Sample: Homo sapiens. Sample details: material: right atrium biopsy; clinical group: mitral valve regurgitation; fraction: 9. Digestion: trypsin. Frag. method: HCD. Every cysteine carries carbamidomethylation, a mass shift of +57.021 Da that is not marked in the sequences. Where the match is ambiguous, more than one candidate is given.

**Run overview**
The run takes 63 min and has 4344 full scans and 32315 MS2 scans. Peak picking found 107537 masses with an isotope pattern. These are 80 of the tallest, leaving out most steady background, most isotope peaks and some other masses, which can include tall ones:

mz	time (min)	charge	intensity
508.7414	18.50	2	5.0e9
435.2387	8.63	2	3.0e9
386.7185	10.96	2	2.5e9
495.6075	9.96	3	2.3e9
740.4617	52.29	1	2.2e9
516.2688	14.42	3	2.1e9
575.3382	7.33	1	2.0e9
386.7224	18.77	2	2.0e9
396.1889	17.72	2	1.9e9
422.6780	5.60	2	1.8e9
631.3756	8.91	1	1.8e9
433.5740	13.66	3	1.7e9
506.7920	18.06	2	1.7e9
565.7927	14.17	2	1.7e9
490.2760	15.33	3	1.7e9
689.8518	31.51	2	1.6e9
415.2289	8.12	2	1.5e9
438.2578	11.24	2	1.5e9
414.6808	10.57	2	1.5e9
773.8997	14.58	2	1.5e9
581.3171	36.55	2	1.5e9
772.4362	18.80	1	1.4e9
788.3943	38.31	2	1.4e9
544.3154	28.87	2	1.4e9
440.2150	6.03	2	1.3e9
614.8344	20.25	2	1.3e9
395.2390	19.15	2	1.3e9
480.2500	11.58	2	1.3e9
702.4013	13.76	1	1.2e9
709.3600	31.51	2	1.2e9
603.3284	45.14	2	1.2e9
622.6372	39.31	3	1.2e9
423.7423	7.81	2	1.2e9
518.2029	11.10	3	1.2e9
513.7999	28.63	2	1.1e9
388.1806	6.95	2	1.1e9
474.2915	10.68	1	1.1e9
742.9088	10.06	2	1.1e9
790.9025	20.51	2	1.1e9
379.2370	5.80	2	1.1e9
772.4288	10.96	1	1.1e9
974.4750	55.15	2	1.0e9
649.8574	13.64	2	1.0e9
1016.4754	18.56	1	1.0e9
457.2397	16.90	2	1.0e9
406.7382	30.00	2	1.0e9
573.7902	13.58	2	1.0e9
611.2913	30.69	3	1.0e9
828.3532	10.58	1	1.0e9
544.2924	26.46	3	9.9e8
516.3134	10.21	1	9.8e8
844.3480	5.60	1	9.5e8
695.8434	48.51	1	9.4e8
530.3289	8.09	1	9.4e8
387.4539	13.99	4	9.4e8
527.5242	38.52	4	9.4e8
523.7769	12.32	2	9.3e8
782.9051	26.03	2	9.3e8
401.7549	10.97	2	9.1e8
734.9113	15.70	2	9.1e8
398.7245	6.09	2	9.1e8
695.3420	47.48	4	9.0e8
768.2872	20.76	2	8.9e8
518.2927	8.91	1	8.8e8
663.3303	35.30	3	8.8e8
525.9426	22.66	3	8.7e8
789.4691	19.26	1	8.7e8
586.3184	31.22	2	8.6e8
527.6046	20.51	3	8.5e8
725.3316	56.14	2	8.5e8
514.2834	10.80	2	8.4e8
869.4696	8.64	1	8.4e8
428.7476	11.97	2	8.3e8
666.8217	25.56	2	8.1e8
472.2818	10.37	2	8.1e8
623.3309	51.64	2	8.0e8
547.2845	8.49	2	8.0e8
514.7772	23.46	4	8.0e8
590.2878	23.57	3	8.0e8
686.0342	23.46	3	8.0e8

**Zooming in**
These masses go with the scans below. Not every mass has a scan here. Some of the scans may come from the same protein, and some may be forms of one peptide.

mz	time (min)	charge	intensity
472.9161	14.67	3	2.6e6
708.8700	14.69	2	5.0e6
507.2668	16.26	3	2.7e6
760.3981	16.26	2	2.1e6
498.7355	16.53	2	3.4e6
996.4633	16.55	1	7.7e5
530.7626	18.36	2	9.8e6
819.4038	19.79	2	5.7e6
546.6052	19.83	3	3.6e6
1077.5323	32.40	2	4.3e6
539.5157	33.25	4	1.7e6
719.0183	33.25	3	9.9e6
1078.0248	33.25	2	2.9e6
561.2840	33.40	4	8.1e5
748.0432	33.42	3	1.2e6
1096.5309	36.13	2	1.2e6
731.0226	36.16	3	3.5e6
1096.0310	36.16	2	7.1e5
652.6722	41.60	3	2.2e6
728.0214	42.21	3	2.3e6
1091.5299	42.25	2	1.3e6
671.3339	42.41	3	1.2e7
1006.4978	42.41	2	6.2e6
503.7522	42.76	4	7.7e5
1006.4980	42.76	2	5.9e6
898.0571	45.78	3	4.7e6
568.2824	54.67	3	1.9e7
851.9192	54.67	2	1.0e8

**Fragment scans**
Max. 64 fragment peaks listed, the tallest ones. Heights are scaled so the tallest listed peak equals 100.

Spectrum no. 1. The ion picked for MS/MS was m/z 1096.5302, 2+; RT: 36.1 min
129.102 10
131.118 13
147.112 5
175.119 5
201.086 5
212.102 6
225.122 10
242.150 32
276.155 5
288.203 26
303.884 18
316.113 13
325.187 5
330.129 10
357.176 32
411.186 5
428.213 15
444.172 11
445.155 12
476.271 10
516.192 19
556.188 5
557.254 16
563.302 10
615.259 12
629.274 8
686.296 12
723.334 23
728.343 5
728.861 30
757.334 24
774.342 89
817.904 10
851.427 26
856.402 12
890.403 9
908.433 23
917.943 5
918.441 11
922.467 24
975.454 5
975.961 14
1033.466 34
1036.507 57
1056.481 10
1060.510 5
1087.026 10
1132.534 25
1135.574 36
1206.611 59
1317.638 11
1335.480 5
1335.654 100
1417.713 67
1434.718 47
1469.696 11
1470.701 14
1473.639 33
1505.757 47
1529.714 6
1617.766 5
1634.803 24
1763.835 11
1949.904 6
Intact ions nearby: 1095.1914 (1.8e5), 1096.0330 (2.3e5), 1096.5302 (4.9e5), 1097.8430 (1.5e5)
Call: LQDAEEAVEAVNAKCSSLEK via the M+1 peak
Conf.: 99%
Competing matches: none found
Ions assigned: 147.112 y1, 276.155 y2, 476.271 y4, 563.302 y5, 723.334 y6, 851.427 y7, 922.467 y8, 1036.507 y9, 1135.574 y10, 1206.611 y11, 1335.654 y12, 1434.718 y13, 1505.757 y14, 1634.803 y15, 817.904 y15++, 1763.835 y16, 917.943 y17++, 1949.904 y18, 975.454 y18++, 242.150 b2, 357.176 b3, 428.213 b4, 557.254 b5, 686.296 b6, 757.334 b7, 856.402 b8, 1056.481 b10, 129.102 y1-H2O, 1317.638 y12-H2O, 1617.766 y15-NH3, 225.122 b2-NH3, 411.186 b4-NH3, 1087.026 precursor-H2O++, 201.086 internal-AE, 316.113 internal-DAE, 330.129 internal-AEE, 444.172 internal-QDAE, 445.155 internal-DAEE, 918.441 y17++ isotope, 975.961 y18++ isotope

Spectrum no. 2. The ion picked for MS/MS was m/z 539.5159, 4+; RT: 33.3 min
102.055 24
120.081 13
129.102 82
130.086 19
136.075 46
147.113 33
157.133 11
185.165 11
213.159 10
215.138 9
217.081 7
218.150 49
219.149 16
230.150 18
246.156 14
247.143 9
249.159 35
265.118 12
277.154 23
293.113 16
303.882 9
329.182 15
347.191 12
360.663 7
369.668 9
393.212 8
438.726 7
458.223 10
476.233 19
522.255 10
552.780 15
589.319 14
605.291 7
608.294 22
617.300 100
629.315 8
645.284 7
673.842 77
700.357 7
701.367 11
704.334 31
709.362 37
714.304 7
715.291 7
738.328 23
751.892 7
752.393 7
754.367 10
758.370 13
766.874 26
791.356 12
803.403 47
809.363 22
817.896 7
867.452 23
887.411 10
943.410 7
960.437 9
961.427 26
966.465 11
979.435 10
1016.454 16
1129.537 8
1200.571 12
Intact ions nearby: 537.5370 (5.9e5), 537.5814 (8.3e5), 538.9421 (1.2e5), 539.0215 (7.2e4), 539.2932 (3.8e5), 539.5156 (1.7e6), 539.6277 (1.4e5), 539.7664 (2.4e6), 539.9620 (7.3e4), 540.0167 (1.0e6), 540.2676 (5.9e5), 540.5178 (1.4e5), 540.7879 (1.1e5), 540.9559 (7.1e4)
Call: TKYETDAIQ[Deamidated]RTEELEEAK
Conf.: 98%
Competing matches: none found
Ions assigned: 147.113 y1, 218.150 y2, 347.191 y3, 476.233 y4, 589.319 y5, 552.780 y9++, 617.300 y10++, 673.842 y11++, 709.362 y12++, 766.874 y13++, 230.150 b2, 393.212 b3, 522.255 b4, 738.328 b6, 369.668 b6++, 809.363 b7, 129.102 y1-H2O, 130.086 y1-NH3, 329.182 y3-H2O, 458.223 y4-H2O, 608.294 y10-H2O++, 605.291 b5-H2O, 360.663 b6-H2O++, 791.356 b7-H2O, 960.437 b16-H2O++, 217.081 internal-TD, 265.118 internal-YE-CO, 293.113 internal-YE, 102.055 Imm-E, 136.075 Imm-Y

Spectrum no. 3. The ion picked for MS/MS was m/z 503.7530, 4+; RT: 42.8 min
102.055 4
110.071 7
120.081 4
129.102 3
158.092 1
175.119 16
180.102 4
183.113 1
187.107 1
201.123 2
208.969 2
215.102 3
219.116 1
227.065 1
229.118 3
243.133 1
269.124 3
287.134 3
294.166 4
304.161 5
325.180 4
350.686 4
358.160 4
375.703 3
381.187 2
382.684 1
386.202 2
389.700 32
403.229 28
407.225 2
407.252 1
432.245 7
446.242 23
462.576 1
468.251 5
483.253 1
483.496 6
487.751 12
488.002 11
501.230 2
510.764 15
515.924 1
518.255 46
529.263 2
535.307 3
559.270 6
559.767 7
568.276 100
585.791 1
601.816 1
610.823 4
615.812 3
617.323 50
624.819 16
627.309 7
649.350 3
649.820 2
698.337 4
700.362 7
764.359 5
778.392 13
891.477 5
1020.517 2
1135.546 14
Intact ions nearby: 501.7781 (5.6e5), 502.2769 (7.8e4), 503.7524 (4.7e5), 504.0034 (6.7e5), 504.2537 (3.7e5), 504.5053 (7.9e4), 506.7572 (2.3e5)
Call: HRLQNEIEDLM[Oxidation]VDVER
Conf.: 99%
Competing matches: none found
Ions assigned: 175.119 y1, 304.161 y2, 403.229 y3, 518.255 y4, 617.323 y5, 764.359 y6, 382.684 y6++, 294.166 b2, 407.252 b3, 535.307 b4, 649.350 b5, 325.180 b5++, 778.392 b6, 389.700 b6++, 891.477 b7, 446.242 b7++, 1020.517 b8, 510.764 b8++, 1135.546 b9, 568.276 b9++, 624.819 b10++, 698.337 b11++, 158.092 y1-NH3, 287.134 y2-NH3, 386.202 y3-NH3, 501.230 y4-NH3, 700.362 y6-CH4SO, 350.686 y6-CH4SO++, 381.187 b6-NH3++, 559.270 b9-H2O++, 559.767 b9-NH3++, 615.812 b10-H2O++, 487.751 precursor-CH4SO++++, 187.107 internal-VD-CO, 201.123 internal-DL-CO, 215.102 internal-VD, 229.118 internal-DL, 243.133 internal-EI, 358.160 internal-IED, 102.055 Imm-E, 110.071 Imm-H, 488.002 precursor-CH4SO++++ isotope

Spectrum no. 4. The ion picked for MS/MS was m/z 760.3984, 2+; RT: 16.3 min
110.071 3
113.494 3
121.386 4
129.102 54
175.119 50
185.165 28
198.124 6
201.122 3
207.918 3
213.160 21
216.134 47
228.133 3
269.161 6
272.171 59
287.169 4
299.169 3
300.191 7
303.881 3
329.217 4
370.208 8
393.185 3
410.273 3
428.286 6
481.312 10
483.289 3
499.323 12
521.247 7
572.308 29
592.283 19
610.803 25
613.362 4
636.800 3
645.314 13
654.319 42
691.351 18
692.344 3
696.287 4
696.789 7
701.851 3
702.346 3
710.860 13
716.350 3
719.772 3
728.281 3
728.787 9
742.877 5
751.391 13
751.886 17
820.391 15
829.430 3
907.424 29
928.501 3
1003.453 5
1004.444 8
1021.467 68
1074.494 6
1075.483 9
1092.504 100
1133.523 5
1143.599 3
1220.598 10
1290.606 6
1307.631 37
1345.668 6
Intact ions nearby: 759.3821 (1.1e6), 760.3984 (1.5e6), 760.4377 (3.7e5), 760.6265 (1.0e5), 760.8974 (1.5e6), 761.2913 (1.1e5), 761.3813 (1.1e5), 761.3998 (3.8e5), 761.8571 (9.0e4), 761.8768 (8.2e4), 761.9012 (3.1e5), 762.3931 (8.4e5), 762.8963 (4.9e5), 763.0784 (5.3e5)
Call: VLSKANSEVAQW[Dioxidation]R
Conf.: 90%
Competing matches: none found
Ions assigned: 175.119 y1, 393.185 y2, 521.247 y3, 592.283 y4, 691.351 y5, 820.391 y6, 907.424 y7, 1021.467 y8, 1092.504 y9, 1220.598 y10, 610.803 y10++, 1307.631 y11, 654.319 y11++, 710.860 y12++, 213.160 b2, 300.191 b3, 428.286 b4, 499.323 b5, 613.362 b6, 928.501 b9, 1345.668 b12, 1003.453 y8-H2O, 1004.444 y8-NH3, 1074.494 y9-H2O, 1075.483 y9-NH3, 1290.606 y11-NH3, 645.314 y11-H2O++, 701.851 y12-H2O++, 702.346 y12-NH3++, 410.273 b4-H2O, 481.312 b5-H2O, 185.165 a2, 751.391 precursor-H2O++, 751.886 precursor-NH3++, 198.124 internal-SK-H2O, 201.122 internal-LS, 216.134 internal-SK, 269.161 internal-SKA-H2O, 287.169 internal-SKA, 299.169 internal-VAQ, 329.217 internal-LSK

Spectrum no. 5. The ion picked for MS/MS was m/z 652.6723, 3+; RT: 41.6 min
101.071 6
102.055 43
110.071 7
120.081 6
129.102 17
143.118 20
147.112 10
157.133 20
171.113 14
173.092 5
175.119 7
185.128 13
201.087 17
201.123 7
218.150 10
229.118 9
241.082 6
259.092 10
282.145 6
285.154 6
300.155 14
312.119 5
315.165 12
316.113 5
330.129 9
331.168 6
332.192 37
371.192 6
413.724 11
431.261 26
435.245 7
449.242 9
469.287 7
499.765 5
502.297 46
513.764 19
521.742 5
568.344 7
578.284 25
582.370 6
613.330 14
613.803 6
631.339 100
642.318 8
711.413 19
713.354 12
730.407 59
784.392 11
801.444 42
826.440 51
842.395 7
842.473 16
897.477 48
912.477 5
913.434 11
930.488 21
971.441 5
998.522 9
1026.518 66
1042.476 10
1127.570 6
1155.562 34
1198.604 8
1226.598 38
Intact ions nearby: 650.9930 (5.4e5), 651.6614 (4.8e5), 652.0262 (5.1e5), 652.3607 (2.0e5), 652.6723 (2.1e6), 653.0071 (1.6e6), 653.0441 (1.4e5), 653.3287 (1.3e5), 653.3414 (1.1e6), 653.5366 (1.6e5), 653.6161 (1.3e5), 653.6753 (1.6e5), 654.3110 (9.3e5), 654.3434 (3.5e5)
Call: LAQRLQ[Deamidated]DAEEAVEAVNAK
Conf.: 98%
Competing matches: none found
Ions assigned: 147.112 y1, 218.150 y2, 332.192 y3, 431.261 y4, 502.297 y5, 631.339 y6, 730.407 y7, 801.444 y8, 930.488 y9, 185.128 b2, 469.287 b4, 582.370 b5, 711.413 b6, 826.440 b7, 413.724 b7++, 897.477 b8, 449.242 b8++, 1026.518 b9, 513.764 b9++, 1155.562 b10, 578.284 b10++, 1226.598 b11, 613.803 b11++, 129.102 y1-H2O, 201.123 y2-NH3, 315.165 y3-NH3, 613.330 y6-H2O, 912.477 y9-H2O, 157.133 a2, 998.522 a9, 1127.570 a10, 1198.604 a11, 143.118 internal-AV-CO, 171.113 internal-AV, 173.092 internal-AE-CO, 201.087 internal-AE, 229.118 internal-VE, 241.082 internal-EE-H2O, 259.092 internal-EE, 282.145 internal-EAV-H2O, 285.154 internal-AVN, 300.155 internal-EAV, 312.119 internal-AEE-H2O, 316.113 internal-Q[Deamidated]DA, 330.129 internal-AEE, 371.192 internal-AVEA, 101.071 Imm-Q, 102.055 Imm-E

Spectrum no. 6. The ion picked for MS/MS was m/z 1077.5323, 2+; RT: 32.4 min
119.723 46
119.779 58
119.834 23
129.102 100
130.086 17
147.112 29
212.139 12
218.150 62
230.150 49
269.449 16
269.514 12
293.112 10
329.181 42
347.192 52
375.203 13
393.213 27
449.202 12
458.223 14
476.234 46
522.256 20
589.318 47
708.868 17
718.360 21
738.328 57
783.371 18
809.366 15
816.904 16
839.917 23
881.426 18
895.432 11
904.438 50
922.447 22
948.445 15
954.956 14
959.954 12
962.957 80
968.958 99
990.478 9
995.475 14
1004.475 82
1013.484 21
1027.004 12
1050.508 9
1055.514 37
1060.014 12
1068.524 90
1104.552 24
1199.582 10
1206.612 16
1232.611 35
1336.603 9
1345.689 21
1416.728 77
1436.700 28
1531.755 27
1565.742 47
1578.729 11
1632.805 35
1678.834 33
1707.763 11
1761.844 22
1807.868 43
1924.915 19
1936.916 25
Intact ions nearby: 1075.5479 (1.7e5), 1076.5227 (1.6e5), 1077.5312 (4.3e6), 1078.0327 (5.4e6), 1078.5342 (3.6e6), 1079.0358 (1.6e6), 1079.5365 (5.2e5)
Relative to scan 2, this peptide measures about 0.98 Da lighter. Recurring here: that scan's b4, b6, b7, y1, y2, y3, y4 and y5. Shifted by that mass, divided by the ion's charge: scan 2's y12++ to 708.868.
Call: TKYETDAIQRTEELEEAK
Conf.: 99%
Competing matches: none found
Ions assigned: 147.112 y1, 218.150 y2, 347.192 y3, 476.234 y4, 589.318 y5, 718.360 y6, 948.445 y8, 1104.552 y9, 1232.611 y10, 1345.689 y11, 1416.728 y12, 708.868 y12++, 1531.755 y13, 1632.805 y14, 816.904 y14++, 1761.844 y15, 881.426 y15++, 1924.915 y16, 962.957 y16++, 1027.004 y17++, 230.150 b2, 393.213 b3, 522.256 b4, 738.328 b6, 809.366 b7, 922.447 b8, 1050.508 b9, 1206.612 b10, 1436.700 b12, 1565.742 b13, 783.371 b13++, 1678.834 b14, 839.917 b14++, 1807.868 b15, 904.438 b15++, 1936.916 b16, 968.958 b16++, 1004.475 b17++, 129.102 y1-H2O, 130.086 y1-NH3, 329.181 y3-H2O, 458.223 y4-H2O, 212.139 b2-H2O, 375.203 b3-H2O, 895.432 b15-H2O++, 959.954 b16-H2O++, 995.475 b17-H2O++, 1068.524 precursor-H2O++, 293.112 internal-YE

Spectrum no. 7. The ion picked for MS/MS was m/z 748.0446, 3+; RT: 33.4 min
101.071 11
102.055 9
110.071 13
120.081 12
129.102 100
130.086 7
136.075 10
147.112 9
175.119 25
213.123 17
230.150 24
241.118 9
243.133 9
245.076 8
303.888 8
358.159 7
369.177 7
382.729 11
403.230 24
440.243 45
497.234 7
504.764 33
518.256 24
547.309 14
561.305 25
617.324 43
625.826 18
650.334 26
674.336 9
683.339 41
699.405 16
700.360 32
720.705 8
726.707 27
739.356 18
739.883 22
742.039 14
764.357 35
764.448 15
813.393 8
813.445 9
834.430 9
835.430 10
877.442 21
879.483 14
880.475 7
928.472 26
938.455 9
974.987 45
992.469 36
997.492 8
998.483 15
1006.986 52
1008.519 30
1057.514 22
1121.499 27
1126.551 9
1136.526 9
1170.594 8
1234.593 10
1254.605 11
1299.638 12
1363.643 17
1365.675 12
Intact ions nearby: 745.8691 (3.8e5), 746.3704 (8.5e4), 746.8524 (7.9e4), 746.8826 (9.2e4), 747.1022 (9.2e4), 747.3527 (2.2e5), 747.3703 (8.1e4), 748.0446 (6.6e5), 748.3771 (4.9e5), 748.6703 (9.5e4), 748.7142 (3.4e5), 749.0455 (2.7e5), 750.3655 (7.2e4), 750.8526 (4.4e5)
Relative to scan 3, this peptide measures about 230.13 Da heavier. The peaks in common include scan 3's y1, y3, y4, y5 and y6. Moved by the same mass, divided by the ion's charge: scan 3's b5 to 879.483 (b7 here), b5++ to 440.243 (b7++ here), b6 to 1008.519 (b8 here), b6++ to 504.764 (b8++ here), b7++ to 561.305 (b9++ here).
Call: TKHRLQN[Deamidated]EIEDLM[Oxidation]VDVER
Conf.: 98%
Competing matches: none found
Ions assigned: 175.119 y1, 403.230 y3, 518.256 y4, 617.324 y5, 764.357 y6, 877.442 y7, 992.469 y8, 1234.593 y10, 1363.643 y11, 938.455 y15++, 1006.986 y16++, 230.150 b2, 764.448 b6, 382.729 b6++, 879.483 b7, 440.243 b7++, 1008.519 b8, 504.764 b8++, 561.305 b9++, 625.826 b10++, 1365.675 b11, 683.339 b11++, 739.883 b12++, 813.393 b13++, 700.360 y6-CH4SO, 813.445 y7-CH4SO, 928.472 y8-CH4SO, 1057.514 y9-CH4SO, 1170.594 y10-CH4SO, 1299.638 y11-CH4SO, 974.987 y16-CH4SO++, 998.483 y16-NH3++, 213.123 b2-NH3, 674.336 b11-H2O++, 726.707 precursor-CH4SO+++, 742.039 precursor-H2O+++, 243.133 internal-EI, 245.076 internal-N[Deamidated]E, 358.159 internal-N[Deamidated]EI, 101.071 Imm-Q, 102.055 Imm-E, 110.071 Imm-H

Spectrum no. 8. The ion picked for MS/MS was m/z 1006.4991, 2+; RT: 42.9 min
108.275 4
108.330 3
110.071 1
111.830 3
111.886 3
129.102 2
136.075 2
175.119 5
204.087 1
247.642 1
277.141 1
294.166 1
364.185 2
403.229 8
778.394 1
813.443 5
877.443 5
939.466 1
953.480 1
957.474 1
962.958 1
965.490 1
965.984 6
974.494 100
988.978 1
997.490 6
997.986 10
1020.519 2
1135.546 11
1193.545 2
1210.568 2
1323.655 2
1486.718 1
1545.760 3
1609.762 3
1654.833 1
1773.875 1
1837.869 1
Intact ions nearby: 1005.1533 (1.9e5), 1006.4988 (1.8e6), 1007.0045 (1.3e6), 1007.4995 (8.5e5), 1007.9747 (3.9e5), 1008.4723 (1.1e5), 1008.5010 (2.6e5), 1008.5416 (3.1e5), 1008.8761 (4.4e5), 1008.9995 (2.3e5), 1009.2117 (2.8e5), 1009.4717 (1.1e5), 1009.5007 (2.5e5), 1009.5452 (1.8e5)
Same neutral mass as scan 3, in a different charge state and at about the same time. Shared peaks include scan 3's b2, b6, b8, b9, y1 and y3.
Call: HRLQNEIEDLM[Oxidation]VDVER
Conf.: 90%
Competing matches: none found
Ions assigned: 175.119 y1, 403.229 y3, 877.443 y7, 294.166 b2, 778.394 b6, 1020.519 b8, 1135.546 b9, 1609.762 b13, 1837.869 b15, 813.443 y7-CH4SO, 1654.833 y14-CH4SO, 277.141 b2-NH3, 1545.760 b13-CH4SO, 1773.875 b15-CH4SO, 974.494 precursor-CH4SO++, 997.490 precursor-H2O++, 997.986 precursor-NH3++, 110.071 Imm-H

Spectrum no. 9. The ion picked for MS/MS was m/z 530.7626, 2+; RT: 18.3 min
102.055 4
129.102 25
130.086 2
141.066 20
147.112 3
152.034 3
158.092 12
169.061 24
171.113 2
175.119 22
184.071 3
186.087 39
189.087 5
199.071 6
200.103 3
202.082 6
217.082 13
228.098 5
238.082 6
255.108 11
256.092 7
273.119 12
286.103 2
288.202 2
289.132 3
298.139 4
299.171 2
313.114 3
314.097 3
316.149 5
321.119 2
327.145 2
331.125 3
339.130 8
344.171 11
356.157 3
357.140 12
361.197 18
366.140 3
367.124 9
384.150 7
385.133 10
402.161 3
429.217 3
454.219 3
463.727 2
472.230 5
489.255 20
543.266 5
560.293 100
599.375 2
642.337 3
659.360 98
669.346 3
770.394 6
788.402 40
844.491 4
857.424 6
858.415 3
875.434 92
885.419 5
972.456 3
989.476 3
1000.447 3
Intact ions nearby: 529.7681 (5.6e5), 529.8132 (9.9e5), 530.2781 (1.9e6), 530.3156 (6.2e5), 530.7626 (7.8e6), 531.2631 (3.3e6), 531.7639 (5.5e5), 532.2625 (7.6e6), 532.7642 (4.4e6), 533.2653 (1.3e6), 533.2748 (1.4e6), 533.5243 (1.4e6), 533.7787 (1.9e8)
Call: ANSEVAQWR
Conf.: 99%
Competing matches: none found
Ions assigned: 175.119 y1, 361.197 y2, 489.255 y3, 560.293 y4, 659.360 y5, 788.402 y6, 875.434 y7, 989.476 y8, 186.087 b2, 273.119 b3, 402.161 b4, 344.171 y2-NH3, 472.230 y3-NH3, 543.266 y4-NH3, 642.337 y5-NH3, 770.394 y6-H2O, 857.424 y7-H2O, 858.415 y7-NH3, 429.217 y7-H2O++, 972.456 y8-NH3, 169.061 b2-NH3, 255.108 b3-H2O, 256.092 b3-NH3, 384.150 b4-H2O, 385.133 b4-NH3, 158.092 a2, 171.113 internal-VA, 184.071 internal-NS-H2O, 189.087 internal-SE-CO, 199.071 internal-SE-H2O, 200.103 internal-AQ, 202.082 internal-NS, 217.082 internal-SE, 298.139 internal-SEV-H2O, 299.171 internal-VAQ, 313.114 internal-NSE-H2O, 316.149 internal-SEV, 331.125 internal-NSE, 102.055 Imm-E

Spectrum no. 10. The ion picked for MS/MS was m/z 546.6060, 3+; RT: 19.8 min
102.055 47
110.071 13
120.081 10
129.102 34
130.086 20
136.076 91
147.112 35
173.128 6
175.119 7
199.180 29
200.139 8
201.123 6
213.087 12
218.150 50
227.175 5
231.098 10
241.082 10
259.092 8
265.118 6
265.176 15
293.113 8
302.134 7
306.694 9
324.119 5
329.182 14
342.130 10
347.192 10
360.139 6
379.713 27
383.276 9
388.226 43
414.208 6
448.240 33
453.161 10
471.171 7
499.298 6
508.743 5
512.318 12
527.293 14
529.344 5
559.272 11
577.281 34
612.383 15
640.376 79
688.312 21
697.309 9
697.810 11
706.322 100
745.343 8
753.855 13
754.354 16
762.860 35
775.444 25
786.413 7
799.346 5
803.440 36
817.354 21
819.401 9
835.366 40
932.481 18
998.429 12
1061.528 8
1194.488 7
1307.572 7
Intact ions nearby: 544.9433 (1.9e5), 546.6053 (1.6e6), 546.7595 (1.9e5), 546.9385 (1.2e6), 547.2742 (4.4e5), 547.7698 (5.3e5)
Call: LLREQYEEETEAK
Conf.: 99%
Competing matches: none found
Ions assigned: 147.112 y1, 218.150 y2, 347.192 y3, 448.240 y4, 577.281 y5, 706.322 y6, 835.366 y7, 998.429 y8, 762.860 y12++, 227.175 b2, 383.276 b3, 512.318 b4, 640.376 b5, 803.440 b6, 932.481 b7, 1061.528 b8, 129.102 y1-H2O, 130.086 y1-NH3, 200.139 y2-H2O, 201.123 y2-NH3, 329.182 y3-H2O, 559.272 y5-H2O, 688.312 y6-H2O, 817.354 y7-H2O, 697.309 y11-H2O++, 697.810 y11-NH3++, 753.855 y12-H2O++, 754.354 y12-NH3++, 786.413 b6-NH3, 199.180 a2, 612.383 a5, 775.444 a6, 819.401 precursor++, 213.087 internal-ET-H2O, 231.098 internal-ET, 241.082 internal-EE-H2O, 259.092 internal-EE, 265.118 internal-YE-CO, 293.113 internal-YE, 302.134 internal-TEA, 342.130 internal-EET-H2O, 360.139 internal-EET, 414.208 internal-REQ, 527.293 internal-LREQ, 102.055 Imm-E, 136.076 Imm-Y

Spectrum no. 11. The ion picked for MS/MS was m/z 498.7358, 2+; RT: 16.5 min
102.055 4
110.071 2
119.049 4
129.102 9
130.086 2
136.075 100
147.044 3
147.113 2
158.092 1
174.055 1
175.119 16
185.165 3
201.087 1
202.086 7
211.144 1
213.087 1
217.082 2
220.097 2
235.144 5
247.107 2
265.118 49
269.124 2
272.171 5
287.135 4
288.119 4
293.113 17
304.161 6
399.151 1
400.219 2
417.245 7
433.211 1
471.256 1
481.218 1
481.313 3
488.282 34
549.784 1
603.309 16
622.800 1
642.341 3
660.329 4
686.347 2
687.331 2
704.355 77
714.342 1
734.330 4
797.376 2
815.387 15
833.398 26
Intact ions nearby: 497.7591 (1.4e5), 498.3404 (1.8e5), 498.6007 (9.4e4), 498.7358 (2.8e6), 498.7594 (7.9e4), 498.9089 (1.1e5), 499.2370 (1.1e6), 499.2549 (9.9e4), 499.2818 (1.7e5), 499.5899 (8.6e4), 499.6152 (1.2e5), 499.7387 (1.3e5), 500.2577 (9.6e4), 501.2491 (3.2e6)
Call: YETDAIQ[Deamidated]R
Conf.: 99%
Competing matches: none found
Ions assigned: 175.119 y1, 304.161 y2, 417.245 y3, 488.282 y4, 603.309 y5, 704.355 y6, 833.398 y7, 293.113 b2, 158.092 y1-NH3, 287.135 y2-NH3, 400.219 y3-NH3, 471.256 y4-NH3, 686.347 y6-H2O, 687.331 y6-NH3, 815.387 y7-H2O, 265.118 a2, 217.082 internal-TD, 288.119 internal-TDA, 102.055 Imm-E, 136.075 Imm-Y

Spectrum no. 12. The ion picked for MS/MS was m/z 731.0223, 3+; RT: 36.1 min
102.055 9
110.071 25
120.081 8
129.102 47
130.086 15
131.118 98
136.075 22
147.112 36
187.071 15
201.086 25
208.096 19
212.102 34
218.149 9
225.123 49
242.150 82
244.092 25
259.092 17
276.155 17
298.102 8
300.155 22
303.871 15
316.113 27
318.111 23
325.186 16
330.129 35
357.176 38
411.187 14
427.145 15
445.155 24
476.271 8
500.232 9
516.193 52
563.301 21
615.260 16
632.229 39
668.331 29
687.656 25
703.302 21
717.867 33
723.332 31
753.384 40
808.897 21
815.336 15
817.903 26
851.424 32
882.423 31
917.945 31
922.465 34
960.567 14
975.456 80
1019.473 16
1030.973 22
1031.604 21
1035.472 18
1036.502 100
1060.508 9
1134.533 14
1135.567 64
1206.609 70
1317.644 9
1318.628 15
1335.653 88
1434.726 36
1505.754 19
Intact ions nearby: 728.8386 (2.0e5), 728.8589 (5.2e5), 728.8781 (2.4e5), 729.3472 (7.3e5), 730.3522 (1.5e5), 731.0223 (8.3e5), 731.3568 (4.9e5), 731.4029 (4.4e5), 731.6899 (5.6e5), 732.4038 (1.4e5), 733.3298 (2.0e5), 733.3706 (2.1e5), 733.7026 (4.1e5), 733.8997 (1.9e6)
Call: LQDAEEAVEAVNAKCSSLEK
Conf.: 99%
Competing matches: none found
Ions assigned: 147.112 y1, 276.155 y2, 476.271 y4, 563.301 y5, 723.332 y6, 851.424 y7, 922.465 y8, 1036.502 y9, 1135.567 y10, 1206.609 y11, 1335.653 y12, 668.331 y12++, 1434.726 y13, 717.867 y13++, 1505.754 y14, 753.384 y14++, 817.903 y15++, 882.423 y16++, 917.945 y17++, 975.456 y18++, 242.150 b2, 357.176 b3, 129.102 y1-H2O, 130.086 y1-NH3, 1019.473 y9-NH3, 1317.644 y12-H2O, 1318.628 y12-NH3, 808.897 y15-H2O++, 1030.973 y19-NH3++, 225.123 b2-NH3, 411.187 b4-NH3, 187.071 internal-DA, 201.086 internal-AE, 244.092 internal-QD, 259.092 internal-EE, 298.102 internal-DAE-H2O, 300.155 internal-EAV, 316.113 internal-DAE, 330.129 internal-AEE, 445.155 internal-DAEE, 102.055 Imm-E

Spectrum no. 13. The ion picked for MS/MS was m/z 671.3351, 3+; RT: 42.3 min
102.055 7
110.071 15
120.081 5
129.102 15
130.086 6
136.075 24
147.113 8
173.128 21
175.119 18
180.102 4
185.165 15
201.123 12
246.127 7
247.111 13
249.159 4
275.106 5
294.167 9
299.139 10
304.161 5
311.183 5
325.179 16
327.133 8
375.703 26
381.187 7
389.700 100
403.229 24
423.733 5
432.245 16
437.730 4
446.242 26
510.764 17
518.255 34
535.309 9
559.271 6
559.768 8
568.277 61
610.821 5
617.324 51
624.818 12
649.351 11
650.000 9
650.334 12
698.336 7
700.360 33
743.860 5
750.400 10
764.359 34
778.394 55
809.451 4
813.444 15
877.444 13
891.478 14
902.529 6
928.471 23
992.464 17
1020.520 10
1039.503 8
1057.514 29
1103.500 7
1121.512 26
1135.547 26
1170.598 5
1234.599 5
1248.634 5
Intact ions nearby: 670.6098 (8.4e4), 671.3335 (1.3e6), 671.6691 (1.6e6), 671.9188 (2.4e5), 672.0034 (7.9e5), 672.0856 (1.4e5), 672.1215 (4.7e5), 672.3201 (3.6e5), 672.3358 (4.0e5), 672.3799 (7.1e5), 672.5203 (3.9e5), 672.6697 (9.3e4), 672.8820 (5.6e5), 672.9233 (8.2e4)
Same neutral mass as scan 8, in a different charge state. Recurring here: that scan's b2, b6, b8, b9, y1, y3 and y7.
Call: HRLQNEIEDLM[Oxidation]VDVER
Conf.: 99%
Competing matches: none found
Ions assigned: 175.119 y1, 304.161 y2, 403.229 y3, 518.255 y4, 617.324 y5, 764.359 y6, 877.444 y7, 992.464 y8, 1121.512 y9, 1234.599 y10, 294.167 b2, 535.309 b4, 649.351 b5, 325.179 b5++, 778.394 b6, 389.700 b6++, 891.478 b7, 446.242 b7++, 1020.520 b8, 510.764 b8++, 1135.547 b9, 568.277 b9++, 1248.634 b10, 624.818 b10++, 698.336 b11++, 700.360 y6-CH4SO, 813.444 y7-CH4SO, 928.471 y8-CH4SO, 1057.514 y9-CH4SO, 1103.500 y9-H2O, 1170.598 y10-CH4SO, 381.187 b6-NH3++, 437.730 b7-NH3++, 559.271 b9-H2O++, 559.768 b9-NH3++, 750.400 a6, 650.000 precursor-CH4SO+++, 247.111 internal-M[Oxidation]V, 102.055 Imm-E, 110.071 Imm-H, 650.334 precursor-CH4SO+++ isotope

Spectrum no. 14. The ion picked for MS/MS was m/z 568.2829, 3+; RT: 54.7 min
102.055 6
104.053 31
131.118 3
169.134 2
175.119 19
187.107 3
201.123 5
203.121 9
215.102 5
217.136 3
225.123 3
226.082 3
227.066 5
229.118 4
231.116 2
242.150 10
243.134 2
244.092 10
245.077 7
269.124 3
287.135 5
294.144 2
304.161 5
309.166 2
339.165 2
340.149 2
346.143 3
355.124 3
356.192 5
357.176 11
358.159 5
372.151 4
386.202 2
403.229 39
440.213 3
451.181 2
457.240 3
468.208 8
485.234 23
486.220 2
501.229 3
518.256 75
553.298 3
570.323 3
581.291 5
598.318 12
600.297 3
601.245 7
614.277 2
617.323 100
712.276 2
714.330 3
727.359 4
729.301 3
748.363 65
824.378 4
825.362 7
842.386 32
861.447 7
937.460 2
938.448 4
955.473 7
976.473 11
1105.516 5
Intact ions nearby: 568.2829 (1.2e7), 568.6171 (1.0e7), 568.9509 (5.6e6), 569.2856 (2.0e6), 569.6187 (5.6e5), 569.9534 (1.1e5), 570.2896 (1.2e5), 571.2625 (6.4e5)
Relative to scan 3, this peptide measures about 309.16 Da lighter. Recurring here: scan 3's y1, y2, y3, y4 and y5.
Call: LQNEIEDLMVDVER
Conf.: 98%
Competing matches: none found
Ions assigned: 175.119 y1, 304.161 y2, 403.229 y3, 518.256 y4, 617.323 y5, 309.166 y5++, 748.363 y6, 861.447 y7, 976.473 y8, 1105.516 y9, 242.150 b2, 356.192 b3, 485.234 b4, 598.318 b5, 727.359 b6, 842.386 b7, 955.473 b8, 287.135 y2-NH3, 386.202 y3-NH3, 501.229 y4-NH3, 600.297 y5-NH3, 225.123 b2-NH3, 339.165 b3-NH3, 468.208 b4-NH3, 581.291 b5-NH3, 824.378 b7-H2O, 825.362 b7-NH3, 937.460 b8-H2O, 938.448 b8-NH3, 457.240 a4, 570.323 a5, 187.107 internal-VD-CO, 201.123 internal-DL-CO, 203.121 internal-MV-CO, 215.102 internal-VD, 226.082 internal-NE-H2O, 227.066 internal-ED-H2O, 229.118 internal-DL, 231.116 internal-MV, 243.134 internal-EI, 244.092 internal-NE, 245.077 internal-ED, 340.149 internal-IED-H2O, 346.143 internal-MVD, 357.176 internal-NEI, 358.159 internal-IED, 372.151 internal-QNE, 486.220 internal-NEIE, 102.055 Imm-E, 104.053 Imm-M

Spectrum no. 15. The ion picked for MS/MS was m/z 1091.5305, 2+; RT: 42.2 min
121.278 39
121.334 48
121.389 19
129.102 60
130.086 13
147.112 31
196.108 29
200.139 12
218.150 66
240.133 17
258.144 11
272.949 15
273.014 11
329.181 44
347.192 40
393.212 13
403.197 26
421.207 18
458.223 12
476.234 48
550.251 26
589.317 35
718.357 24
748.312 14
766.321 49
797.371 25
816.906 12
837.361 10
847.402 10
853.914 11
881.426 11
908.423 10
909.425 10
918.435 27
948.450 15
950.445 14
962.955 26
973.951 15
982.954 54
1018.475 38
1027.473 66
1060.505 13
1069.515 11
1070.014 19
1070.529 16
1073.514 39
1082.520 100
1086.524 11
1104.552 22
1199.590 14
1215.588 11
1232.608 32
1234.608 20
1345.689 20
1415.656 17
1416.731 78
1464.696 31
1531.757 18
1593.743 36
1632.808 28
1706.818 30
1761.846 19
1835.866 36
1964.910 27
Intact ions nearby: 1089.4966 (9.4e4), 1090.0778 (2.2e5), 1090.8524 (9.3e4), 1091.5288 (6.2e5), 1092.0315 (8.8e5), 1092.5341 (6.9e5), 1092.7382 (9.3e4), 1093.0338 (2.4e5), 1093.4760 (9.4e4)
Against scan 6, the neutral mass is about 28.00 Da heavier. Shared peaks include scan 6's y11, y12, y13, y14, y14++, y15, y15++ and y16++. Moved by the same mass: that scan's b2 to 258.144, b3 to 421.207, b4 to 550.251, b6 to 766.321, b7 to 837.361.
Call: [Formyl]-TKYETDAIQRTEELEEAK
Conf.: 90%
Competing matches: none found
Ions assigned: 147.112 y1, 218.150 y2, 347.192 y3, 476.234 y4, 589.317 y5, 718.357 y6, 847.402 y7, 948.450 y8, 1104.552 y9, 1232.608 y10, 1345.689 y11, 1416.731 y12, 1531.757 y13, 1632.808 y14, 816.906 y14++, 1761.846 y15, 881.426 y15++, 962.955 y16++, 258.144 b2, 421.207 b3, 550.251 b4, 766.321 b6, 837.361 b7, 950.445 b8, 1234.608 b10, 1464.696 b12, 1593.743 b13, 797.371 b13++, 1706.818 b14, 853.914 b14++, 1835.866 b15, 918.435 b15++, 1964.910 b16, 982.954 b16++, 1018.475 b17++, 129.102 y1-H2O, 130.086 y1-NH3, 200.139 y2-H2O, 329.181 y3-H2O, 458.223 y4-H2O, 1215.588 y10-NH3, 240.133 b2-H2O, 403.197 b3-H2O, 748.312 b6-H2O, 909.425 b15-H2O++, 973.951 b16-H2O++, 393.212 a3, 1082.520 precursor-H2O++

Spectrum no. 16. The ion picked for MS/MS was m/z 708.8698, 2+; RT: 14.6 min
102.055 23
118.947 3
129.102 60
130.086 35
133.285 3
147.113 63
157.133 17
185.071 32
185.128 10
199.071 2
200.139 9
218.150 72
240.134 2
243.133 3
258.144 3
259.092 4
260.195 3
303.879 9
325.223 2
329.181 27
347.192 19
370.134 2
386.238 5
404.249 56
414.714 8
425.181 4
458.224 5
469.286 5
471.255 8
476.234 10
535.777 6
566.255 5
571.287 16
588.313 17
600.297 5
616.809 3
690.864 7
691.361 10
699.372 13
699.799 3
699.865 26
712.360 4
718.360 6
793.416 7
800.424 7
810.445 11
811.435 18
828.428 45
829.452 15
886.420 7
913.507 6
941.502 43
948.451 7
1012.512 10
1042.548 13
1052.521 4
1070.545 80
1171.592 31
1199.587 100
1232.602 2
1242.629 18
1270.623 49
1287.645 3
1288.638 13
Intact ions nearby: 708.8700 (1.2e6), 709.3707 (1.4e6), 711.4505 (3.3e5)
Relative to scan 6, this peptide measures about 737.32 Da lighter. Recurring here: that scan's y1, y2, y3, y4, y6, y8 and y10. Moved by the same mass, divided by the ion's charge: that scan's b8 to 185.128 (b2 here), b10 to 469.286 (b4 here), b12 to 699.372 (b6 here), b13++ to 414.714 (b7++ here), b14 to 941.502 (b8 here).
Call: AIQRTEELEEAK
Conf.: 99%
Competing matches: none found
Ions assigned: 147.113 y1, 218.150 y2, 347.192 y3, 476.234 y4, 718.360 y6, 948.451 y8, 1232.602 y10, 616.809 y10++, 185.128 b2, 469.286 b4, 699.372 b6, 414.714 b7++, 941.502 b8, 471.255 b8++, 1070.545 b9, 535.777 b9++, 1199.587 b10, 600.297 b10++, 1270.623 b11, 129.102 y1-H2O, 130.086 y1-NH3, 200.139 y2-H2O, 329.181 y3-H2O, 458.224 y4-H2O, 157.133 a2, 913.507 a8, 1042.548 a9, 1171.592 a10, 1242.629 a11, 699.865 precursor-H2O++, 243.133 internal-EL, 259.092 internal-EE, 102.055 Imm-E

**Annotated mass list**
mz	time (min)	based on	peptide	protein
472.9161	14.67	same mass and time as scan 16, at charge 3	AIQRTEELEEAK	MYH6 (or a close relative)
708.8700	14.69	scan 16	AIQRTEELEEAK	MYH6 (or a close relative)
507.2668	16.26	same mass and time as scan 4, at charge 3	VLSKANSEVAQW[Dioxidation]R	MYH6 (or a close relative)
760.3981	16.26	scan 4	VLSKANSEVAQW[Dioxidation]R	MYH6 (or a close relative)
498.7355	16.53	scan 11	YETDAIQ[Deamidated]R	MYH6 (or a close relative)
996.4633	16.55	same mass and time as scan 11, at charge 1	YETDAIQ[Deamidated]R	MYH6 (or a close relative)
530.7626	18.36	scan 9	ANSEVAQWR	MYH6 (or a close relative)
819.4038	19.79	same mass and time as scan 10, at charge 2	LLREQYEEETEAK	MYH6 (or a close relative)
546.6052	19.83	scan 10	LLREQYEEETEAK	MYH6 (or a close relative)
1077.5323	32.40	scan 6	TKYETDAIQRTEELEEAK	MYH6 (or a close relative)
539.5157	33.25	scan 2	TKYETDAIQ[Deamidated]RTEELEEAK	MYH6 (or a close relative)
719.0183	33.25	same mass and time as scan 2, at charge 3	TKYETDAIQ[Deamidated]RTEELEEAK	MYH6 (or a close relative)
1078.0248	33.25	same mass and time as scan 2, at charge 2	TKYETDAIQ[Deamidated]RTEELEEAK	MYH6 (or a close relative)
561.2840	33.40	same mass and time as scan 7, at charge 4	TKHRLQN[Deamidated]EIEDLM[Oxidation]VDVER	MYH6 (or a close relative)
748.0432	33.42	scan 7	TKHRLQN[Deamidated]EIEDLM[Oxidation]VDVER	MYH6 (or a close relative)
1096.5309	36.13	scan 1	LQDAEEAVEAVNAKCSSLEK via the M+1 peak	MYH6
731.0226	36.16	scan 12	LQDAEEAVEAVNAKCSSLEK	MYH6
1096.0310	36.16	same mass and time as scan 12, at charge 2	LQDAEEAVEAVNAKCSSLEK	MYH6
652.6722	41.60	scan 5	LAQRLQ[Deamidated]DAEEAVEAVNAK	MYH6
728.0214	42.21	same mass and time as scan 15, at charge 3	[Formyl]-TKYETDAIQRTEELEEAK	MYH6 (or a close relative)
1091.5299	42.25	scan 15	[Formyl]-TKYETDAIQRTEELEEAK	MYH6 (or a close relative)
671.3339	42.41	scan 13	HRLQNEIEDLM[Oxidation]VDVER	MYH6 (or a close relative)
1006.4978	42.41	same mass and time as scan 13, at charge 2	HRLQNEIEDLM[Oxidation]VDVER	MYH6 (or a close relative)
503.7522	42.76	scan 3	HRLQNEIEDLM[Oxidation]VDVER	MYH6 (or a close relative)
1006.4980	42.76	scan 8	HRLQNEIEDLM[Oxidation]VDVER	MYH6 (or a close relative)
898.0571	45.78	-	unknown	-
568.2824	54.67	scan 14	LQNEIEDLMVDVER	MYH6 (or a close relative)
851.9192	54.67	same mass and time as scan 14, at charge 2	LQNEIEDLMVDVER	MYH6 (or a close relative)

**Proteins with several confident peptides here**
- Scans 1, 2, 3, 4, 5, 6, 7, 8, 9, 10, 11, 12, 13, 14, 15 and 16: 11 peptides of Myosin-6 (MYH6, P13533). These scans cover residues 1344-1356, 1362-1392 and 1395-1436 of its 1939 residues. 9 of the peptides could also come from a close relative.